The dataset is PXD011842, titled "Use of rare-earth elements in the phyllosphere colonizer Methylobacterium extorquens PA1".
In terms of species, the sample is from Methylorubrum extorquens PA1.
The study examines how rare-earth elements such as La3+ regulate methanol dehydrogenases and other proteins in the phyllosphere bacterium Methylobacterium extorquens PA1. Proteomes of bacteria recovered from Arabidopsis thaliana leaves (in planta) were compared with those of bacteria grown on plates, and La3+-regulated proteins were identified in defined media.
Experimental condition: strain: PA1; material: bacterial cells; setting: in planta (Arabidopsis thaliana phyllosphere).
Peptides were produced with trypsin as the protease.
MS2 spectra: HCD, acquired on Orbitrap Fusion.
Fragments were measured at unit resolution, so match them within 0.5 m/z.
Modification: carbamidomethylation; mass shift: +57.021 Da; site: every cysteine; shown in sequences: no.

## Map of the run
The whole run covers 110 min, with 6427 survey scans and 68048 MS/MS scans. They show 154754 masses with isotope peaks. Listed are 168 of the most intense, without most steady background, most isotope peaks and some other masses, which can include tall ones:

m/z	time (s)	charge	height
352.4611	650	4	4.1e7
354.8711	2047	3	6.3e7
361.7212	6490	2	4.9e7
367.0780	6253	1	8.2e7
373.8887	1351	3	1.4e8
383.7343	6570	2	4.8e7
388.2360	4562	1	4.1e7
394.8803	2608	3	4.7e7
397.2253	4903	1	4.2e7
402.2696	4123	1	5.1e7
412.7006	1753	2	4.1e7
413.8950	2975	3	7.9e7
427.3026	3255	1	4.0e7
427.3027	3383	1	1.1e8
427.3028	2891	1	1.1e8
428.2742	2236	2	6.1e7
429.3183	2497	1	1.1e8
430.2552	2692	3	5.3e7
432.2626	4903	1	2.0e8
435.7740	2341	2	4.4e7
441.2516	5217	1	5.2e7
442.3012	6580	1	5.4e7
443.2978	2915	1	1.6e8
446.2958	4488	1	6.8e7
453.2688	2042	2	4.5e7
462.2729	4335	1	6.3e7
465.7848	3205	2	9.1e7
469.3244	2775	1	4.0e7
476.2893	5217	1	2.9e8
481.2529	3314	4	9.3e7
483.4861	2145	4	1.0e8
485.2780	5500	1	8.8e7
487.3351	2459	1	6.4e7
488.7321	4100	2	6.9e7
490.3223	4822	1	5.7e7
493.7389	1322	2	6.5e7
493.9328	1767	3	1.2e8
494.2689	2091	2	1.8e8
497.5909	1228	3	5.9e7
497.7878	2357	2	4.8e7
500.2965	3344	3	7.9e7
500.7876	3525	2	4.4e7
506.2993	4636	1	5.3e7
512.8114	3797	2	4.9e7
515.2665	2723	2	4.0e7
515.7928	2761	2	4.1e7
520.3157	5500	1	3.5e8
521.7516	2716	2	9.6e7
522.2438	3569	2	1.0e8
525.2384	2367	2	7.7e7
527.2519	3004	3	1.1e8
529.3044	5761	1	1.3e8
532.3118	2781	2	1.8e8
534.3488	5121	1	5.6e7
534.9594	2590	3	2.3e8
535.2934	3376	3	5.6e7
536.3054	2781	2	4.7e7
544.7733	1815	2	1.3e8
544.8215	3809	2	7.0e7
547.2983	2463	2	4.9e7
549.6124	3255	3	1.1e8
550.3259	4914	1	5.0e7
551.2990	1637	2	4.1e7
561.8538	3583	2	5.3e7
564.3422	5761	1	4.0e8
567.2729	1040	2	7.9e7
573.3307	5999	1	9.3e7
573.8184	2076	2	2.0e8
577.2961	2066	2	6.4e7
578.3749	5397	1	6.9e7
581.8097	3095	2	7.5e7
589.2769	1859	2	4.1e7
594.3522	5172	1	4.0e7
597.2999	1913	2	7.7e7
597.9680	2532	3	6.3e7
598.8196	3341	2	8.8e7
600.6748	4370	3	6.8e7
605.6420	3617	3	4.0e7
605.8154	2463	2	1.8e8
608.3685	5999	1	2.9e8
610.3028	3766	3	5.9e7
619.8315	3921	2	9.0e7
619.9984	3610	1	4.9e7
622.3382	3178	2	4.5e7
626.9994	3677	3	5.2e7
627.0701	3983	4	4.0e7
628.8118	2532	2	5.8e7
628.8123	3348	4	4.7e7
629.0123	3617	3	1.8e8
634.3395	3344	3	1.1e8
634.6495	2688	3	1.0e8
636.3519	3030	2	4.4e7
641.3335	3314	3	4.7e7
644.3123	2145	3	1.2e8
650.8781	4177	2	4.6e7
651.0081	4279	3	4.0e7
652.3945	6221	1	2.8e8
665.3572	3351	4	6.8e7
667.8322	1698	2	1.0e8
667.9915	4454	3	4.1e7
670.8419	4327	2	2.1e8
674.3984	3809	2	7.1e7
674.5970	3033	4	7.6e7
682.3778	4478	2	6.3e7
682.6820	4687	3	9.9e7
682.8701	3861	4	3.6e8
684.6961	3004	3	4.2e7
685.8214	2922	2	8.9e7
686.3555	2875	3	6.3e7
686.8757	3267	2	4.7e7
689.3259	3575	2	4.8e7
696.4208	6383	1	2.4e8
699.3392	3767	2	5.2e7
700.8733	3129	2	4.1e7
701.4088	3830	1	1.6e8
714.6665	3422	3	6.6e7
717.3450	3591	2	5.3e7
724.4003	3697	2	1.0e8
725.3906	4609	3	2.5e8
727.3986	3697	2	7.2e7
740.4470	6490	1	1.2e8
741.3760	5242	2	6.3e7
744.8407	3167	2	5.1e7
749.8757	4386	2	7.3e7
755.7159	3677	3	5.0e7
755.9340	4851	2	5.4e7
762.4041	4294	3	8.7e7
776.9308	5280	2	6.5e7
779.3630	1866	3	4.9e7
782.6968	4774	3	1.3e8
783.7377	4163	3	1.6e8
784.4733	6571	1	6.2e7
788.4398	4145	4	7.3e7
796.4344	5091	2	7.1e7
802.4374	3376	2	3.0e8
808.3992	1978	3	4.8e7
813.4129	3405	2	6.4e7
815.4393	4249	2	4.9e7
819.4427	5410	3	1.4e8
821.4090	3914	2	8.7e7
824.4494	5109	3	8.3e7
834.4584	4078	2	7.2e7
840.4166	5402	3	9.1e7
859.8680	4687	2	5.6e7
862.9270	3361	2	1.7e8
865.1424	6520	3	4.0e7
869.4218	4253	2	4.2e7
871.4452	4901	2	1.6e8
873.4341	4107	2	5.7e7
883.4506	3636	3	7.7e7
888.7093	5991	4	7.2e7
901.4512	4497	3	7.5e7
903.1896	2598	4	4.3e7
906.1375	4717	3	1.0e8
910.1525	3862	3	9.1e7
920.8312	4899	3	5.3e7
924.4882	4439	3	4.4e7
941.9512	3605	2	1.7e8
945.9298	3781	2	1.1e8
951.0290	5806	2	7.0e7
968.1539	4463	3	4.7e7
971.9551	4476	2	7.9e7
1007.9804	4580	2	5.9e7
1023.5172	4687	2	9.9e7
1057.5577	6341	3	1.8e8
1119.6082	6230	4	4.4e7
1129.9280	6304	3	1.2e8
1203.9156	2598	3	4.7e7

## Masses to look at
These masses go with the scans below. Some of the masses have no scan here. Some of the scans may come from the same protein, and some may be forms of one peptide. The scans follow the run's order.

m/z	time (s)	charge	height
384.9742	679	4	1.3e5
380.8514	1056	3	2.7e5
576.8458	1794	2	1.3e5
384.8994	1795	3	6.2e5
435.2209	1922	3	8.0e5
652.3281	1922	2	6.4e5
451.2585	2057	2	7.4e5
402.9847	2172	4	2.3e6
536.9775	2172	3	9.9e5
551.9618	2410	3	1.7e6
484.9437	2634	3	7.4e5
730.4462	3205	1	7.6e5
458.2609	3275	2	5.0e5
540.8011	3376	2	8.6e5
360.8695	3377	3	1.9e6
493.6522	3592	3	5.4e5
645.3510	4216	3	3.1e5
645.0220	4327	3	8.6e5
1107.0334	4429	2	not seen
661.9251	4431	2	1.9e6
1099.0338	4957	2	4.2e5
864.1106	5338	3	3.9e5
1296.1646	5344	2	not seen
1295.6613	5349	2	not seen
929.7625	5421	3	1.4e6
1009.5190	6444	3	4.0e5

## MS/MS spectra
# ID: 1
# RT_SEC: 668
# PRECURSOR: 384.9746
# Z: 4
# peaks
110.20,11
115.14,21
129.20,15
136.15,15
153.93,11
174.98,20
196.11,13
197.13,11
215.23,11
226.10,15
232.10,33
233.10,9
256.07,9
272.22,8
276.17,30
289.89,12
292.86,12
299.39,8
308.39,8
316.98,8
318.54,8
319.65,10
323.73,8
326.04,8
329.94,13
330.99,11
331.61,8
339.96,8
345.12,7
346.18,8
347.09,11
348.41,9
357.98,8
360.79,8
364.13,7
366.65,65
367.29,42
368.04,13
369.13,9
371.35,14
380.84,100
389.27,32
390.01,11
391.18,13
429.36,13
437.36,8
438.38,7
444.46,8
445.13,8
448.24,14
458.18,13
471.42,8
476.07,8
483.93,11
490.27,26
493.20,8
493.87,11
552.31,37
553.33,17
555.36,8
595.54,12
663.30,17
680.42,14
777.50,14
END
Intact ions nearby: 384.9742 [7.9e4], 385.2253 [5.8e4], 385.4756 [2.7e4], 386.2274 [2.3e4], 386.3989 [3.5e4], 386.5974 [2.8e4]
Match: AGRKPIHPQYLTR
Confidence: 99%
Source protein: Pyruvate dehydrogenase [ubiquinone] (poxB, B7KV35, Methylorubrum extorquens)
Marked peaks:
| m/z | ion |
|---|---|
| 110.20 | Imm-H |
| 136.15 | Imm-Y |
| 276.17 | y2+ |
| 389.27 | y3+ |
| 429.36 | b8++ |
| 493.20 | b9++ or b5-NH3+ |
| 552.31 | y4+ |
| 553.33 | y4+ isotope |
| 680.42 | y5+ |
| 777.50 | y6+ |

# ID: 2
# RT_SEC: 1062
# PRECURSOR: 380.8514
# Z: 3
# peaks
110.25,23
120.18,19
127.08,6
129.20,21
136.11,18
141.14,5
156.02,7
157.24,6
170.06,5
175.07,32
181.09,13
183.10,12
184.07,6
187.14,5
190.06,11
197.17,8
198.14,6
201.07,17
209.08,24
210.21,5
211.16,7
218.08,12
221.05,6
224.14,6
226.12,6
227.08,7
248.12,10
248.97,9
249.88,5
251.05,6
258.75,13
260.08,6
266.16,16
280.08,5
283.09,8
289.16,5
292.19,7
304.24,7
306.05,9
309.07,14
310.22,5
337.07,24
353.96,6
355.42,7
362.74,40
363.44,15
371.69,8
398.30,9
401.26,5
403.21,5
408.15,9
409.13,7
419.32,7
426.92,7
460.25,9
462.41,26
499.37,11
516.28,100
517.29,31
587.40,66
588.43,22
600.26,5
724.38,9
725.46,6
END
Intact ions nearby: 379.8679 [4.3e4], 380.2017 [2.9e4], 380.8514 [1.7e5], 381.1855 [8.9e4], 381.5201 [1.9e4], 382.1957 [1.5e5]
Match: GCAGAHAPLMR
Confidence: 99%
Source protein: Pyruvate dehydrogenase [ubiquinone] (poxB, B7KV35, Methylorubrum extorquens)
Marked peaks:
| m/z | ion |
|---|---|
| 175.07 | y1+ |
| 190.06 | a2+ |
| 209.08 | b5++ |
| 218.08 | b2+ |
| 258.75 | y4++ |
| 306.05 | y2+ |
| 362.74 | y6++ |
| 398.30 | y7++ |
| 401.26 | y3-H2O+ |
| 419.32 | y3+ |
| 462.41 | y9++ |
| 516.28 | y4+ |
| 517.29 | y4+ isotope |
| 587.40 | y5+ |
| 588.43 | y5+ isotope |
| 724.38 | y6+ |

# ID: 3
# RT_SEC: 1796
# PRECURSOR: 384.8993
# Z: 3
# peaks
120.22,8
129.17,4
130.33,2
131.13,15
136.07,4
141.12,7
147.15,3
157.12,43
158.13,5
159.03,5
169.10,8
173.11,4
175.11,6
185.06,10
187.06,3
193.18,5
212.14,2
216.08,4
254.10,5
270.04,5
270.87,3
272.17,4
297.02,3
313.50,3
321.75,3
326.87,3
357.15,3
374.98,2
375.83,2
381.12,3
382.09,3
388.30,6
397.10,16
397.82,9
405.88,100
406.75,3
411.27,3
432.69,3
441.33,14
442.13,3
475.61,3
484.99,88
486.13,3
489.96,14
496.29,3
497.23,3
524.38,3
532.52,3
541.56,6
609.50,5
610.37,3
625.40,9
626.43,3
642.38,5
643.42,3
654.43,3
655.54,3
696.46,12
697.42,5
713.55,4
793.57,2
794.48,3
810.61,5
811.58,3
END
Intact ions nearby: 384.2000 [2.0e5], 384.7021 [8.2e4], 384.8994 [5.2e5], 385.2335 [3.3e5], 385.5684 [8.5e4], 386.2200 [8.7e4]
Match: ALSAPATLRPR
Confidence: 99%
Source protein: Pyruvate dehydrogenase [ubiquinone] (poxB, B7KV35, Methylorubrum extorquens)
Marked peaks:
| m/z | ion |
|---|---|
| 157.12 | a2+ or y1-H2O+ |
| 175.11 | y1+ |
| 185.06 | b2+ |
| 397.10 | y7-H2O++ or y7-NH3++ |
| 405.88 | y7++ |
| 441.33 | y8++ or b9++ |
| 484.99 | y9++ |
| 489.96 | b10++ |
| 625.40 | y5-NH3+ |
| 626.43 | y5-NH3+ isotope |
| 642.38 | y5+ |
| 696.46 | y6-NH3+ |
| 697.42 | y6-NH3+ isotope |
| 713.55 | y6+ |
| 810.61 | y7+ |
| 811.58 | y7+ isotope |

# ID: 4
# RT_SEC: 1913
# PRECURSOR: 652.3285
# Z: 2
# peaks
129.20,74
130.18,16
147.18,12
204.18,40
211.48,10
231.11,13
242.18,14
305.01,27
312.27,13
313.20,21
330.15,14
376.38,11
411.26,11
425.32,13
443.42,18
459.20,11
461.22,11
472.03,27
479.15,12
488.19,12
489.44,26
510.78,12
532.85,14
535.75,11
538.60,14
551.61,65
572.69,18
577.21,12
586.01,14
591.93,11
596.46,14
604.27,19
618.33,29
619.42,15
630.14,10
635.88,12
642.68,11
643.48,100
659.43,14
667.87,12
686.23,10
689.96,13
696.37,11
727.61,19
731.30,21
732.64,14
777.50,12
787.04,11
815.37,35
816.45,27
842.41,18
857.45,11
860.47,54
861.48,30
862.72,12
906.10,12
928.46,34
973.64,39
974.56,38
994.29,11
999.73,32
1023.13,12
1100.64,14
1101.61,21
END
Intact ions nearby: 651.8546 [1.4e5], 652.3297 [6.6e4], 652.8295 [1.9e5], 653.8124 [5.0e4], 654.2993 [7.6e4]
Match: AREDLDDLATGK
Confidence: 99%
Source protein: Pyruvate dehydrogenase [ubiquinone] (poxB, B7KV35, Methylorubrum extorquens)
Marked peaks:
| m/z | ion |
|---|---|
| 129.20 | y1-H2O+ |
| 147.18 | y1+ |
| 204.18 | y2+ |
| 305.01 | y3+ |
| 376.38 | y4+ |
| 472.03 | b4+ |
| 489.44 | y5+ |
| 604.27 | y6+ |
| 643.48 | precursor-H2O++ |
| 815.37 | b7+ |
| 928.46 | b8+ |
| 999.73 | b9+ |
| 1100.64 | b10+ |

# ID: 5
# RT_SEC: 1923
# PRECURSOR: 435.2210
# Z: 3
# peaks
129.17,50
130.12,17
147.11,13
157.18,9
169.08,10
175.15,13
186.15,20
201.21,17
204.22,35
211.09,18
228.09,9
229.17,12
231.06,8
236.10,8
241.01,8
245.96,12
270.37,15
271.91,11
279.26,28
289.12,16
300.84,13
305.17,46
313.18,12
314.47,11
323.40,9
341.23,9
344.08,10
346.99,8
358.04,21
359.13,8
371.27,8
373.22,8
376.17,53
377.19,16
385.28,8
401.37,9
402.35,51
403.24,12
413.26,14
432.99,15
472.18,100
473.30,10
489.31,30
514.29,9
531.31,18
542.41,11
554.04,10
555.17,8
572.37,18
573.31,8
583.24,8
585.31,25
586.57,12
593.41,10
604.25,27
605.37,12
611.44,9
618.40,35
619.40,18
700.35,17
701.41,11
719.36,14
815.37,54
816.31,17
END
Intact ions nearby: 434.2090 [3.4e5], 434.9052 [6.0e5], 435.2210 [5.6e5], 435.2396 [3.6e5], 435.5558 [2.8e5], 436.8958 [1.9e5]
The same neutral mass as scan 4, in a different charge state and at about the same time. Shared peaks include scan 4's b4+, b7+, y1+, y2+, y3+, y4+, y5+ and y6+.
Match: AREDLDDLATGK
Confidence: 99%
Source protein: Pyruvate dehydrogenase [ubiquinone] (poxB, B7KV35, Methylorubrum extorquens)
Marked peaks:
| m/z | ion |
|---|---|
| 129.17 | y1-H2O+ |
| 147.11 | y1+ |
| 186.15 | y2-H2O+ |
| 204.22 | y2+ |
| 211.09 | b2-NH3+ |
| 228.09 | b2+ |
| 305.17 | y3+ |
| 376.17 | y4+ |
| 377.19 | y4+ isotope |
| 472.18 | b4+ |
| 473.30 | b4+ isotope |
| 489.31 | y5+ |
| 585.31 | b5+ |
| 604.25 | y6+ |
| 605.37 | y6+ isotope |
| 700.35 | b6+ |
| 719.36 | y7+ |
| 815.37 | b7+ |
| 816.31 | b7+ isotope |

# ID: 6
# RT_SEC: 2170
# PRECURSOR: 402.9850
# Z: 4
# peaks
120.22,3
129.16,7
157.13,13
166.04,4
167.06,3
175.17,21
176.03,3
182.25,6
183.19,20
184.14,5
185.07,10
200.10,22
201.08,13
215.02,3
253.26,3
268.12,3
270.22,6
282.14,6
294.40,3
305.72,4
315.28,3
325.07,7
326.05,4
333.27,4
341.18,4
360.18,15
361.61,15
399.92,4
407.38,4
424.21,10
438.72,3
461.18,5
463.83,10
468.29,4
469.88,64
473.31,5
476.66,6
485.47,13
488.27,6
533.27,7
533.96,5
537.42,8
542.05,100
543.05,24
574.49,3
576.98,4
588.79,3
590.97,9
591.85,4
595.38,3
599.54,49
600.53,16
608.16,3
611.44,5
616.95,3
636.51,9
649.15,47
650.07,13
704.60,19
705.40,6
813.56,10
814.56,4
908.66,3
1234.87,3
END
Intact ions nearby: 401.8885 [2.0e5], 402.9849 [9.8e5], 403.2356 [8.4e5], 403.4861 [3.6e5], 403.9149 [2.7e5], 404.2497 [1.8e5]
Match: IAQVDLRPENLGKR
Confidence: 99%
Source protein: Pyruvate dehydrogenase [ubiquinone] (poxB, B7KV35, Methylorubrum extorquens)
Marked peaks:
| m/z | ion |
|---|---|
| 157.13 | a2+ or y1-H2O+ |
| 175.17 | y1+ |
| 185.07 | b2+ |
| 294.40 | y5++ |
| 360.18 | y3+ |
| 361.61 | y9+++ |
| 407.38 | y7++ |
| 469.88 | y12-H2O+++ |
| 473.31 | y4+ |
| 485.47 | y8++ |
| 542.05 | y9++ |
| 599.54 | y10++ |
| 649.15 | y11++ |
| 813.56 | y7+ |
| 814.56 | y7+ isotope |

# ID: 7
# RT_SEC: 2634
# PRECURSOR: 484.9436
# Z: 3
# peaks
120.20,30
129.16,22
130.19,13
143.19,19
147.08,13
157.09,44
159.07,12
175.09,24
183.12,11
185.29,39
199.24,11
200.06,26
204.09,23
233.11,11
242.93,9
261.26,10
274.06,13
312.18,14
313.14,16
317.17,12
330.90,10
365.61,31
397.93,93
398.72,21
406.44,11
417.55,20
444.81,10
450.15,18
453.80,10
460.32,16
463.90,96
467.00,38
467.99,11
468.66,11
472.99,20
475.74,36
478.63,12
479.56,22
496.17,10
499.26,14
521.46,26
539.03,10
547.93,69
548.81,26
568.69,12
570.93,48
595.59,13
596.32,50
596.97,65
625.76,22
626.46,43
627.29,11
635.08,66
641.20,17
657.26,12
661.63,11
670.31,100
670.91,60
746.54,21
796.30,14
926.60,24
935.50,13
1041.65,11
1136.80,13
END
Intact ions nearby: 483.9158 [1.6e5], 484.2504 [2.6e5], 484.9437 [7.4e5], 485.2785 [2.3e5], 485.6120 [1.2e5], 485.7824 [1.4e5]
Compared with scan 6, the neutral mass is about 156.10 Da lighter. The peaks in common include that scan's b2+. Moved by the same mass, divided by the ion's charge: scan 6's y3+ to 204.09 (y2+ here), y4+ to 317.17 (y3+ here), y7+ to 657.26 (y6+ here), y9++ to 463.90 (y8++ here), y10++ to 521.46 (y9++ here).
Match: IAQVDLRPENLGK
Confidence: 99%
Source protein: Pyruvate dehydrogenase [ubiquinone] (poxB, B7KV35, Methylorubrum extorquens)
Marked peaks:
| m/z | ion |
|---|---|
| 129.16 | y1-H2O+ |
| 147.08 | y1+ |
| 157.09 | a2+ |
| 185.29 | b2+ |
| 204.09 | y2+ |
| 313.14 | b3+ |
| 317.17 | y3+ |
| 463.90 | y8++ |
| 521.46 | y9++ |
| 570.93 | y10++ |
| 625.76 | b11++ or y11-H2O++ |
| 635.08 | y11++ |
| 657.26 | y6+ |
| 670.31 | y12++ |
| 926.60 | y8+ |
| 1041.65 | y9+ |
| 1136.80 | b10+ |

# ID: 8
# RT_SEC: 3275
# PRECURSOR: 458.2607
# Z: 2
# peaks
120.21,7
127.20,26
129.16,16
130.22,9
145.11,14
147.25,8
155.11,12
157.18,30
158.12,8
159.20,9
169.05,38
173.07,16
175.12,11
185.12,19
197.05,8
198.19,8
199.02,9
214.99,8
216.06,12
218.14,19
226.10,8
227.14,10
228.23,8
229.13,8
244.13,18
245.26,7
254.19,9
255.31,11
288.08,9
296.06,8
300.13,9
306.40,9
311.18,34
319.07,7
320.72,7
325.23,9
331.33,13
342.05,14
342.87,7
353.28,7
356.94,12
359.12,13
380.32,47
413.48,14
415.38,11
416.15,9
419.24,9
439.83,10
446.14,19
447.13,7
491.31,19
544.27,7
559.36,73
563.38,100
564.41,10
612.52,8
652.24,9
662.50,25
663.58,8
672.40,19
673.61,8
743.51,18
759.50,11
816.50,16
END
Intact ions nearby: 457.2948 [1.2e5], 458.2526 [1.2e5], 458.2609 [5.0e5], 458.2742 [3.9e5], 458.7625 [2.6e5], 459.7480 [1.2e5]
Match: GDAILDLAK
Confidence: 99%
Source protein: Pyruvate dehydrogenase [ubiquinone] (poxB, B7KV35, Methylorubrum extorquens)
Marked peaks:
| m/z | ion |
|---|---|
| 129.16 | y1-H2O+ |
| 145.11 | a2+ |
| 147.25 | y1+ |
| 155.11 | b2-H2O+ |
| 173.07 | b2+ |
| 216.06 | a3+ |
| 218.14 | y2+ |
| 226.10 | b3-H2O+ |
| 244.13 | b3+ |
| 331.33 | y3+ |
| 446.14 | y4+ |
| 447.13 | y4+ isotope |
| 559.36 | y5+ |
| 672.40 | y6+ |
| 743.51 | y7+ |

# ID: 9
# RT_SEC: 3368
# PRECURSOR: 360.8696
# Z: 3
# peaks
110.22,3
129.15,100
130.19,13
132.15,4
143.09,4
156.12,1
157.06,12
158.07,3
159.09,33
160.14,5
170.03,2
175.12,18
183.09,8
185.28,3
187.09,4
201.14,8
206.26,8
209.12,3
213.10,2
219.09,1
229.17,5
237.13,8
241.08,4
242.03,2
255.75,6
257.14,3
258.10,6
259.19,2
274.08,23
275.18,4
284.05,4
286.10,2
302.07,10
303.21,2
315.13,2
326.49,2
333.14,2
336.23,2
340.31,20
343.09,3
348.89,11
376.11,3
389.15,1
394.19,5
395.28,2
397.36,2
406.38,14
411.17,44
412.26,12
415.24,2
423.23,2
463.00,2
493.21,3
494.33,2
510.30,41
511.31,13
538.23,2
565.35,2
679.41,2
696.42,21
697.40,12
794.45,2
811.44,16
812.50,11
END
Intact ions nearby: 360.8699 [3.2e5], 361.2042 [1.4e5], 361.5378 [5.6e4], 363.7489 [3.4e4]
Match: GVIDWVHVR
Confidence: 99%
Source protein: Pyruvate dehydrogenase [ubiquinone] (poxB, B7KV35, Methylorubrum extorquens)
Marked peaks:
| m/z | ion |
|---|---|
| 129.15 | a2+ |
| 157.06 | b2+ |
| 159.09 | Imm-W |
| 175.12 | y1+ |
| 206.26 | y3++ |
| 255.75 | y4++ |
| 257.14 | y2-NH3+ |
| 274.08 | y2+ |
| 286.10 | b5++ |
| 348.89 | y5++ |
| 394.19 | y3-NH3+ |
| 406.38 | y6++ |
| 411.17 | y3+ |
| 412.26 | y3+ isotope |
| 510.30 | y4+ |
| 511.31 | y4+ isotope |
| 696.42 | y5+ |
| 697.40 | y5+ isotope |
| 811.44 | y6+ |
| 812.50 | y6+ isotope |

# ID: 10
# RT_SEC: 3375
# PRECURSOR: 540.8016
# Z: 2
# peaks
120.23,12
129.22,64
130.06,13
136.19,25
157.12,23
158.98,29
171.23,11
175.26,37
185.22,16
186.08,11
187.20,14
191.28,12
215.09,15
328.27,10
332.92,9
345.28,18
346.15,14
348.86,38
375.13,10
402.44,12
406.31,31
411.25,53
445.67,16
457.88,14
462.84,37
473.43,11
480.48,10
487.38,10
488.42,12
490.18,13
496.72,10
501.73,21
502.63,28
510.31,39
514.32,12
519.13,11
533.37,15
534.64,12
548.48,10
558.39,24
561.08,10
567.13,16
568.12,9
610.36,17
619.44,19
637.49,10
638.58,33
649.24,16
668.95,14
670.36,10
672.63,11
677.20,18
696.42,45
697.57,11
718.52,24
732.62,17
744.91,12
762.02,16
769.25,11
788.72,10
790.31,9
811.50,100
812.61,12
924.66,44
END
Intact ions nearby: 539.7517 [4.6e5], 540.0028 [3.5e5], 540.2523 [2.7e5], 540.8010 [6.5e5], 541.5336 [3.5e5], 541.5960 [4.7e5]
Same neutral mass as scan 9, in a different charge state and at about the same time. The peaks in common include scan 9's b2+, y1+, y3+, y4+, y5+, y5++, y6+ and y6++.
Match: GVIDWVHVR
Confidence: 99%
Source protein: Pyruvate dehydrogenase [ubiquinone] (poxB, B7KV35, Methylorubrum extorquens)
Marked peaks:
| m/z | ion |
|---|---|
| 129.22 | a2+ |
| 157.12 | b2+ |
| 158.98 | Imm-W |
| 175.26 | y1+ |
| 348.86 | y5++ |
| 406.31 | y6++ |
| 411.25 | y3+ |
| 462.84 | y7++ |
| 510.31 | y4+ |
| 670.36 | b6+ |
| 696.42 | y5+ |
| 697.57 | y5+ isotope |
| 811.50 | y6+ |
| 812.61 | y6+ isotope |
| 924.66 | y7+ |

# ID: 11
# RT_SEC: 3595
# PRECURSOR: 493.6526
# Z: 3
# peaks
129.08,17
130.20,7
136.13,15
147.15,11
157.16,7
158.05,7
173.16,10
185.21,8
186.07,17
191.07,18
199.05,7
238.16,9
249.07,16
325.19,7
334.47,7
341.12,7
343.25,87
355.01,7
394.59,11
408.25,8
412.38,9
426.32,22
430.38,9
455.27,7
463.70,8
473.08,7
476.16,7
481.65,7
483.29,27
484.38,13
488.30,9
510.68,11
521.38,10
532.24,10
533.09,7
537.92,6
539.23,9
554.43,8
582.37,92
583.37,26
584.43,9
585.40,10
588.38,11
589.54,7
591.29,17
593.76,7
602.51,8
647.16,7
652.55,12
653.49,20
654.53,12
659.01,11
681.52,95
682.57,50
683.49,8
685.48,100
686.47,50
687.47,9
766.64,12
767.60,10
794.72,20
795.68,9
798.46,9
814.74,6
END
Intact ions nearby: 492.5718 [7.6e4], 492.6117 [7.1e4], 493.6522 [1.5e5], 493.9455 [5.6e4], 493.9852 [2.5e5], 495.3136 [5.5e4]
Match: RGVAVVVIPGTVALK
Confidence: 99%
Source protein: Pyruvate dehydrogenase [ubiquinone] (poxB, B7KV35, Methylorubrum extorquens)
Marked peaks:
| m/z | ion |
|---|---|
| 129.08 | a1+ or y1-H2O+ |
| 147.15 | y1+ |
| 343.25 | y7++ |
| 412.38 | y4-H2O+ |
| 430.38 | y4+ |
| 483.29 | b5+ |
| 554.43 | a6+ |
| 582.37 | b6+ |
| 583.37 | b6+ isotope |
| 588.38 | y6+ |
| 681.52 | b7+ |
| 682.57 | b7+ isotope |
| 685.48 | y7+ |
| 686.47 | y7+ isotope |
| 798.46 | y8+ |

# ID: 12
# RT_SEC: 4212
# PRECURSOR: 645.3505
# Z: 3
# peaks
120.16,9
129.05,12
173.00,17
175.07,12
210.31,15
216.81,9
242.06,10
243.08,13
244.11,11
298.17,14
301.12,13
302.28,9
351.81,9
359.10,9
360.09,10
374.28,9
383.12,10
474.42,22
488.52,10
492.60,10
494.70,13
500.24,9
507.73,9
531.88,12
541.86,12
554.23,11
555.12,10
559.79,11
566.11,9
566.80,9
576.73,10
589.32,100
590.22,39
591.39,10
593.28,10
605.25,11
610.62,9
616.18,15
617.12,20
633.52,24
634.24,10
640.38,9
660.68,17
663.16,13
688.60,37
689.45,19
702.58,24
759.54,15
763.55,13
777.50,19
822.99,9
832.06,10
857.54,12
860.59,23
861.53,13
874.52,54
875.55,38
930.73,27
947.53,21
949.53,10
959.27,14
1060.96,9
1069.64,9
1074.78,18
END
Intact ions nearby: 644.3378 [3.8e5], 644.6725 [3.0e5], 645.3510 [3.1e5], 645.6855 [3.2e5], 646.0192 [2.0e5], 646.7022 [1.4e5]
Match: RVYGLVGDSLN(deam)GITEAIR
Confidence: 95%
Source protein: Pyruvate dehydrogenase [ubiquinone] (poxB, B7KV35, Methylorubrum extorquens)
Marked peaks:
| m/z | ion |
|---|---|
| 175.07 | y1+ |
| 210.31 | b3++ |
| 474.42 | b9++ |
| 488.52 | y4+ |
| 494.70 | y9++ |
| 589.32 | y5+ or b5+ |
| 617.12 | b12++ |
| 688.60 | b6+ |
| 689.45 | b6+ isotope |
| 702.58 | y6+ |
| 759.54 | y7+ |
| 857.54 | y8-NH3+ |
| 860.59 | b8+ |
| 861.53 | b8+ isotope |
| 874.52 | y8+ |
| 875.55 | y8+ isotope |
| 947.53 | b9+ |
| 1074.78 | y10+ |

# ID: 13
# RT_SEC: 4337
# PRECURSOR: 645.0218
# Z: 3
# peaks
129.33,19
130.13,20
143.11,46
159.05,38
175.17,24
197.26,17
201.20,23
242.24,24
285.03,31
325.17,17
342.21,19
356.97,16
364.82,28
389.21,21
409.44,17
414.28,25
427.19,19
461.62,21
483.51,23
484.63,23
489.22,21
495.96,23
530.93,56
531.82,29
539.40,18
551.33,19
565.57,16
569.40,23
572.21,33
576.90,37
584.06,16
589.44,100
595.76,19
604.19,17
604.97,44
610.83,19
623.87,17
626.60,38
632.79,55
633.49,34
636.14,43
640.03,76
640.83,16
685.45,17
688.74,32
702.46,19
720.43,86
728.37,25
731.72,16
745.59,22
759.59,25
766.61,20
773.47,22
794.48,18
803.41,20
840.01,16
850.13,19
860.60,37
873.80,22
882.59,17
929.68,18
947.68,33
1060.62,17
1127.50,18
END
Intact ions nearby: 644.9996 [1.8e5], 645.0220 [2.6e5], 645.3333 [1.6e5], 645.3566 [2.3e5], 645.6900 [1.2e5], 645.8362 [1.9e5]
Against scan 12, this peptide measures about 0.99 Da lighter. The peaks in common include that scan's b8+, b9+, y1+, y6+ and y7+.
Match: RVYGLVGDSLNGITEAIR
Confidence: 99%
Source protein: Pyruvate dehydrogenase [ubiquinone] (poxB, B7KV35, Methylorubrum extorquens)
Marked peaks:
| m/z | ion |
|---|---|
| 175.17 | y1+ |
| 530.93 | b10++ |
| 589.44 | y5+ or b5+ |
| 702.46 | y6+ |
| 745.59 | b7+ |
| 759.59 | y7+ |
| 860.60 | b8+ |
| 947.68 | b9+ |
| 1060.62 | b10+ |

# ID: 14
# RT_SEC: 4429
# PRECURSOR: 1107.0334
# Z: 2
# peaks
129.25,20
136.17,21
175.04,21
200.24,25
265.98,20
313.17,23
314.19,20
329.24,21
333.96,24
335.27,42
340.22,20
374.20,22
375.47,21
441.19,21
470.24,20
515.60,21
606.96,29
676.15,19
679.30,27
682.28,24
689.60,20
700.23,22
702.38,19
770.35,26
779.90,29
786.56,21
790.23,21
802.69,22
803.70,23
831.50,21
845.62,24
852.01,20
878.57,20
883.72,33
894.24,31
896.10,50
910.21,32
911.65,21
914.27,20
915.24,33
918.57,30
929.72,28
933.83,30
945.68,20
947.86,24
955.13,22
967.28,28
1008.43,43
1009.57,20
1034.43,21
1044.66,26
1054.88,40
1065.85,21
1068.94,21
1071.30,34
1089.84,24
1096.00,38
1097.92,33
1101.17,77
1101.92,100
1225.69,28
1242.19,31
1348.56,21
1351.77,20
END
Match: AAGYLETGVTLENPDFAAM(ox)AR
Confidence: 90%
Source protein: Pyruvate dehydrogenase [ubiquinone] (poxB, B7KV35, Methylorubrum extorquens)
Marked peaks:
| m/z | ion |
|---|---|
| 136.17 | Imm-Y |
| 175.04 | y1+ |
| 200.24 | b3+ |
| 682.28 | y6+ |
| 894.24 | y8+ |
| 1008.43 | y9+ |
| 1009.57 | y9+ isotope |
| 1071.30 | y20++ |
| 1097.92 | precursor-H2O++ |
| 1351.77 | y12+ |

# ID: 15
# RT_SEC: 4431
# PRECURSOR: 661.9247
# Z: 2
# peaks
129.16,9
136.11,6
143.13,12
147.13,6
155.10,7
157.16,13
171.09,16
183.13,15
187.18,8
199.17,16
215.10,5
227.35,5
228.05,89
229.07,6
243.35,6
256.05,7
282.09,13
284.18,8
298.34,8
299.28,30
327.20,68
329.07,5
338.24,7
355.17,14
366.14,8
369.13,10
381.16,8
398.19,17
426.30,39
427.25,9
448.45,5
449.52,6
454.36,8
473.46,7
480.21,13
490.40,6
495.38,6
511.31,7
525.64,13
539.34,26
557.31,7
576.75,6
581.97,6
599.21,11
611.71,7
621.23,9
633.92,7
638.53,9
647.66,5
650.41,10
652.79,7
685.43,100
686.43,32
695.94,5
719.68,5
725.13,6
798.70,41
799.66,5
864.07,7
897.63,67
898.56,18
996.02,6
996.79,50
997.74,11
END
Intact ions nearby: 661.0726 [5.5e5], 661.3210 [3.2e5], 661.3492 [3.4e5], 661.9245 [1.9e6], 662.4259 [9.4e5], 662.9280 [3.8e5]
Against scan 11, the neutral mass is about 156.10 Da lighter. Shared peaks include that scan's y1+, y7+ and y8+. Moved by the same mass: that scan's b5+ to 327.20 (b4+ here), b6+ to 426.30 (b5+ here).
Match: GVAVVVIPGTVALK
Confidence: 99%
Source protein: Pyruvate dehydrogenase [ubiquinone] (poxB, B7KV35, Methylorubrum extorquens)
Marked peaks:
| m/z | ion |
|---|---|
| 129.16 | a2+ or y1-H2O+ |
| 147.13 | y1+ |
| 157.16 | b2+ |
| 228.05 | b3+ |
| 299.28 | a4+ |
| 327.20 | b4+ |
| 426.30 | b5+ |
| 427.25 | b5+ isotope |
| 449.52 | y9++ |
| 638.53 | b7+ |
| 685.43 | y7+ |
| 686.43 | y7+ isotope |
| 798.70 | y8+ |
| 799.66 | y8+ isotope |
| 897.63 | y9+ |
| 898.56 | y9+ isotope |
| 996.79 | y10+ |
| 997.74 | y10+ isotope |

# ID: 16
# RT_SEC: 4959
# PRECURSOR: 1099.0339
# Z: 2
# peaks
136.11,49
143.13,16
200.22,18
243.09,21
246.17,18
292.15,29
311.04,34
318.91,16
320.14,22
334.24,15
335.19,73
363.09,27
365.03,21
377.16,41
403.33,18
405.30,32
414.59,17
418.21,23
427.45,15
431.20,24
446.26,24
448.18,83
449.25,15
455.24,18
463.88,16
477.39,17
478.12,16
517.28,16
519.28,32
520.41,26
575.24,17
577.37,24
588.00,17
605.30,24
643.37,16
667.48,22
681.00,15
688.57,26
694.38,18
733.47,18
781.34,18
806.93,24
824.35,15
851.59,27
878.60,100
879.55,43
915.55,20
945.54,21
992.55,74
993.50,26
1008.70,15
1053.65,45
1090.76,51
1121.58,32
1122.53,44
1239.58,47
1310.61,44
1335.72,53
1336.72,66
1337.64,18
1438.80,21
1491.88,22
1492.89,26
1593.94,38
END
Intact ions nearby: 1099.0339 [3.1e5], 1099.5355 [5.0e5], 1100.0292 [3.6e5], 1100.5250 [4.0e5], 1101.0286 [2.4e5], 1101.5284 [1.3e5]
Against scan 14, the neutral mass is about 16.00 Da lighter. The peaks in common include scan 14's b3+. Shifted by that mass: that scan's y8+ to 878.60, y9+ to 992.55, y12+ to 1335.72.
Match: AAGYLETGVTLENPDFAAMAR
Confidence: 99%
Source protein: Pyruvate dehydrogenase [ubiquinone] (poxB, B7KV35, Methylorubrum extorquens)
Marked peaks:
| m/z | ion |
|---|---|
| 136.11 | Imm-Y |
| 143.13 | b2+ |
| 200.22 | b3+ |
| 246.17 | y2+ |
| 335.19 | a4+ |
| 363.09 | b4+ |
| 377.16 | y3+ |
| 431.20 | y4-NH3+ |
| 448.18 | y4+ |
| 449.25 | y4+ isotope |
| 519.28 | y5+ |
| 577.37 | a6+ |
| 605.30 | b6+ |
| 781.34 | y7+ |
| 878.60 | y8+ |
| 879.55 | y8+ isotope |
| 945.54 | b10-H2O+ |
| 992.55 | y9+ |
| 993.50 | y9+ isotope |
| 1121.58 | y10+ |
| 1335.72 | y12+ |
| 1491.88 | y14+ |

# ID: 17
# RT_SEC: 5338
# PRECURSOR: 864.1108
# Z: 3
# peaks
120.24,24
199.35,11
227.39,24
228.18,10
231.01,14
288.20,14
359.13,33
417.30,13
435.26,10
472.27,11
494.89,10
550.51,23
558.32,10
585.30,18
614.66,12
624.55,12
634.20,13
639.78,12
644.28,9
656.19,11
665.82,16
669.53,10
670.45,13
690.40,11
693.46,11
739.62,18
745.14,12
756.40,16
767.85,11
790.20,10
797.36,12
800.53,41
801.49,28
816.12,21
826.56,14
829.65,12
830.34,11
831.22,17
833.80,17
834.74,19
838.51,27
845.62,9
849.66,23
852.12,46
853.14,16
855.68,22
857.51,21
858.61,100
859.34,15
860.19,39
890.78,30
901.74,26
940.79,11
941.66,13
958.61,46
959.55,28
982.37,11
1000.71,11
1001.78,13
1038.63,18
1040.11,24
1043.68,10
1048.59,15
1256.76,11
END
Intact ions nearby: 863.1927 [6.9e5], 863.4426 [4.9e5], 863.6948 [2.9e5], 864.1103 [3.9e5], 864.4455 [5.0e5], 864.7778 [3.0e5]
Match: LLSEAATENAVFTADVGTPTVWAAR
Confidence: 90%
Source protein: Pyruvate dehydrogenase [ubiquinone] (poxB, B7KV35, Methylorubrum extorquens)
Marked peaks:
| m/z | ion |
|---|---|
| 120.24 | Imm-F |
| 199.35 | a2+ |
| 227.39 | b2+ |
| 767.85 | b15++ |
| 800.53 | y7+ |
| 845.62 | b17++ |
| 901.74 | y8+ |
| 941.66 | y9-NH3+ |
| 958.61 | y9+ |
| 959.55 | y9+ isotope |
| 1000.71 | b10+ |

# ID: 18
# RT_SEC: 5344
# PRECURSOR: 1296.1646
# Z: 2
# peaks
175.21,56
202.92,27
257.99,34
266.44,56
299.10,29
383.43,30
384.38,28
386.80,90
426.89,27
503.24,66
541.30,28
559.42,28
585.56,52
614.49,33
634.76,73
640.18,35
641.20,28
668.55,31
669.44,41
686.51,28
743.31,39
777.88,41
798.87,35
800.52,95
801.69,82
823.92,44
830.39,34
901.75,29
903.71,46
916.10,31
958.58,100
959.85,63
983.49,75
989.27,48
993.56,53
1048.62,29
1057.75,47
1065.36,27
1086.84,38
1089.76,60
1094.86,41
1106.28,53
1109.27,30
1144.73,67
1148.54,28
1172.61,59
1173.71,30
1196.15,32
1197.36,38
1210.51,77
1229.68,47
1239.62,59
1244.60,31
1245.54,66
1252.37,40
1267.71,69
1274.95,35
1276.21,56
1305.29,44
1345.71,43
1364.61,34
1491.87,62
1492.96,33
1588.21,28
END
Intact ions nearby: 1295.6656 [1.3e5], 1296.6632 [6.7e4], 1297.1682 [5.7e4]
Match: LLSEAATENAVFTADVGTPTVWAAR as its M+1 isotope
Confidence: 90%
Source protein: Pyruvate dehydrogenase [ubiquinone] (poxB, B7KV35, Methylorubrum extorquens)
Marked peaks:
| m/z | ion |
|---|---|
| 175.21 | y1+ |
| 299.10 | y3-H2O+ |
| 503.24 | y4+ |
| 585.56 | b6+ |
| 686.51 | b7+ |
| 800.52 | y7+ |
| 901.75 | y8+ |
| 958.58 | y9+ |
| 983.49 | b10-NH3+ |
| 1057.75 | y10+ |
| 1172.61 | y11+ |
| 1173.71 | y11+ isotope |
| 1491.87 | y14+ |
| 1492.96 | y14+ isotope |

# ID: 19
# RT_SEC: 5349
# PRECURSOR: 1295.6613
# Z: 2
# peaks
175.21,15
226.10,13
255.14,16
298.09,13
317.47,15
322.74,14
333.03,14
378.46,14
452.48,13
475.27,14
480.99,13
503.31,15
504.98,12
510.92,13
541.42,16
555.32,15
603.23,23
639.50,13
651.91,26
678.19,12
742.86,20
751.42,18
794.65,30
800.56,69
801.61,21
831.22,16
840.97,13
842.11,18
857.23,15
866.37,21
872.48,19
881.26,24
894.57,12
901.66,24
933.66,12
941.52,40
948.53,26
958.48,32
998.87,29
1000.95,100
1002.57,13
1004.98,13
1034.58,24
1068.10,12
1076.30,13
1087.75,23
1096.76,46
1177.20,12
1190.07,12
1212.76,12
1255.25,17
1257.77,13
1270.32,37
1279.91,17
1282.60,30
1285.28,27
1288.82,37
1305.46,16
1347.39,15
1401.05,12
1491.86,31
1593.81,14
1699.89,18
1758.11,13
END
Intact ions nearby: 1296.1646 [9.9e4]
Same neutral mass as scan 17, at another charge and at about the same time. The peaks in common include scan 17's y7+, y8+ and y9+.
Match: LLSEAATENAVFTADVGTPTVWAAR
Confidence: 90%
Source protein: Pyruvate dehydrogenase [ubiquinone] (poxB, B7KV35, Methylorubrum extorquens)
Marked peaks:
| m/z | ion |
|---|---|
| 175.21 | y1+ |
| 317.47 | y3+ |
| 503.31 | y4+ |
| 800.56 | y7+ |
| 801.61 | y7+ isotope |
| 901.66 | y8+ |
| 941.52 | y9-NH3+ |
| 958.48 | y9+ |
| 1491.86 | y14+ |

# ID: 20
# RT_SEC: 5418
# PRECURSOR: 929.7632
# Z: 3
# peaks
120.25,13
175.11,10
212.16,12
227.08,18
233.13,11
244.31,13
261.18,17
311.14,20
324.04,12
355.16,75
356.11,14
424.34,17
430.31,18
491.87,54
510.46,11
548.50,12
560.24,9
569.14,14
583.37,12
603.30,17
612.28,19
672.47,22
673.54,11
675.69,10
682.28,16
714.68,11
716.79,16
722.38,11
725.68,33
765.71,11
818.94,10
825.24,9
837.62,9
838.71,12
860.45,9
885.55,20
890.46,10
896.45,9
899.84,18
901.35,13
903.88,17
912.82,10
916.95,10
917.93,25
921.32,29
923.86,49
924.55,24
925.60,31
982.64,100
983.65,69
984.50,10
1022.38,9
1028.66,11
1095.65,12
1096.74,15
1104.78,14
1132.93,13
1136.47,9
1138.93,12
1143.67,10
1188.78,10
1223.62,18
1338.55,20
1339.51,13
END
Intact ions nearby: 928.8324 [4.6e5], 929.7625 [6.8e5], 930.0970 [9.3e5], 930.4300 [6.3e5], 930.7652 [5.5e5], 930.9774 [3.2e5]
Match: DCSHFCETVSDPEQLPNVLEAAIR
Confidence: 90%
Source protein: Pyruvate dehydrogenase [ubiquinone] (poxB, B7KV35, Methylorubrum extorquens)
Marked peaks:
| m/z | ion |
|---|---|
| 120.25 | Imm-F |
| 175.11 | y1+ |
| 430.31 | y4+ |
| 491.87 | y9++ |
| 548.50 | y10++ |
| 672.47 | y6+ |
| 673.54 | y6+ isotope |
| 725.68 | y13++ |
| 885.55 | y8+ |
| 923.86 | precursor-H2O+++ |
| 982.64 | y9+ |
| 983.65 | y9+ isotope |
| 1095.65 | y10+ |
| 1136.47 | b9+ |
| 1223.62 | y11+ or b10+ |
| 1338.55 | b11+ |
| 1339.51 | b11+ isotope |

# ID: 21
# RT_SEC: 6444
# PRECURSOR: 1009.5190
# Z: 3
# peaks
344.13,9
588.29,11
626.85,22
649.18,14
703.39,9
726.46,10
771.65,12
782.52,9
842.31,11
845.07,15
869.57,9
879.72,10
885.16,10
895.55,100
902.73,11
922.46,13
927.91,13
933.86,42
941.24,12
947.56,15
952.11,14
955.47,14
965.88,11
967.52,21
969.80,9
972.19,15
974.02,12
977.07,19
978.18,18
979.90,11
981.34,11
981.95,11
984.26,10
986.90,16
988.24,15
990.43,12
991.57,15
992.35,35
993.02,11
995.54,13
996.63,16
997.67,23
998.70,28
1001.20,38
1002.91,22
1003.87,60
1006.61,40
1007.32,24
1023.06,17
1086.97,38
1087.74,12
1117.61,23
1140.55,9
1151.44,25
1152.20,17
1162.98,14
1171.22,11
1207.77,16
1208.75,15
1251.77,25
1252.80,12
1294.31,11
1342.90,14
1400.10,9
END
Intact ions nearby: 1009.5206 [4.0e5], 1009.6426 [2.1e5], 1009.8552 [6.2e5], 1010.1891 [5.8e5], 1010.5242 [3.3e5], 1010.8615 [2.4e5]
Match: VEDPGDLEGAIQDVLSHPGPALLDVVTNR
Confidence: 90%
Source protein: Pyruvate dehydrogenase [ubiquinone] (poxB, B7KV35, Methylorubrum extorquens)
Marked peaks:
| m/z | ion |
|---|---|
| 344.13 | b3+ |
| 588.29 | y5+ |
| 703.39 | y6+ |
| 726.46 | b7+ |
| 895.55 | y26+++ |
| 933.86 | y27+++ |
| 955.47 | a10+ |
| 965.88 | y18++ or b19++ |
| 1003.87 | precursor-H2O+++ |
| 1023.06 | y19++ |
| 1086.97 | y21++ |
| 1151.44 | y22++ |
| 1162.98 | b23++ |
| 1207.77 | y23++ |
| 1251.77 | y12+ |
| 1252.80 | y12+ isotope |
| 1400.10 | y27++ |

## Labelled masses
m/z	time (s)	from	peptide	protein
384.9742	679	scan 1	AGRKPIHPQYLTR	poxB
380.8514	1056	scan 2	GCAGAHAPLMR	poxB
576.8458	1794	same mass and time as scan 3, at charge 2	ALSAPATLRPR	poxB
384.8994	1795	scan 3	ALSAPATLRPR	poxB
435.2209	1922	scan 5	AREDLDDLATGK	poxB
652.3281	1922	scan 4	AREDLDDLATGK	poxB
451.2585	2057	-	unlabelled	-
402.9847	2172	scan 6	IAQVDLRPENLGKR	poxB
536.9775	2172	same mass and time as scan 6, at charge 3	IAQVDLRPENLGKR	poxB
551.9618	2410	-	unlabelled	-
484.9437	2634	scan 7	IAQVDLRPENLGK	poxB
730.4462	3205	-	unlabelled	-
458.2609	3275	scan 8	GDAILDLAK	poxB
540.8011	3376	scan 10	GVIDWVHVR	poxB
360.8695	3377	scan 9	GVIDWVHVR	poxB
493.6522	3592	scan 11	RGVAVVVIPGTVALK	poxB
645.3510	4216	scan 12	RVYGLVGDSLN(deam)GITEAIR	poxB
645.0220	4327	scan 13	RVYGLVGDSLNGITEAIR	poxB
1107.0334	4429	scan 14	AAGYLETGVTLENPDFAAM(ox)AR	poxB
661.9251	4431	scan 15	GVAVVVIPGTVALK	poxB
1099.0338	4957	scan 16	AAGYLETGVTLENPDFAAMAR	poxB
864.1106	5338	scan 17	LLSEAATENAVFTADVGTPTVWAAR	poxB
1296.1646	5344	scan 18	LLSEAATENAVFTADVGTPTVWAAR as its M+1 isotope	poxB
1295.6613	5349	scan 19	LLSEAATENAVFTADVGTPTVWAAR	poxB
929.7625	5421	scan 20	DCSHFCETVSDPEQLPNVLEAAIR	poxB
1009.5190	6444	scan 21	VEDPGDLEGAIQDVLSHPGPALLDVVTNR	poxB

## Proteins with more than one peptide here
- Scans 1, 2, 3, 4, 5, 6, 7, 8, 9, 10, 11, 12, 13, 14, 15, 16, 17, 18, 19, 20 and 21: 15 peptides of Pyruvate dehydrogenase [ubiquinone] (poxB, B7KV35, Methylorubrum extorquens). These scans cover residues 21-38, 41-49, 124-147, 153-167, 173-183, 214-224, 291-304, 345-394, 477-497, 506-534 and 564-572 of its 577 residues.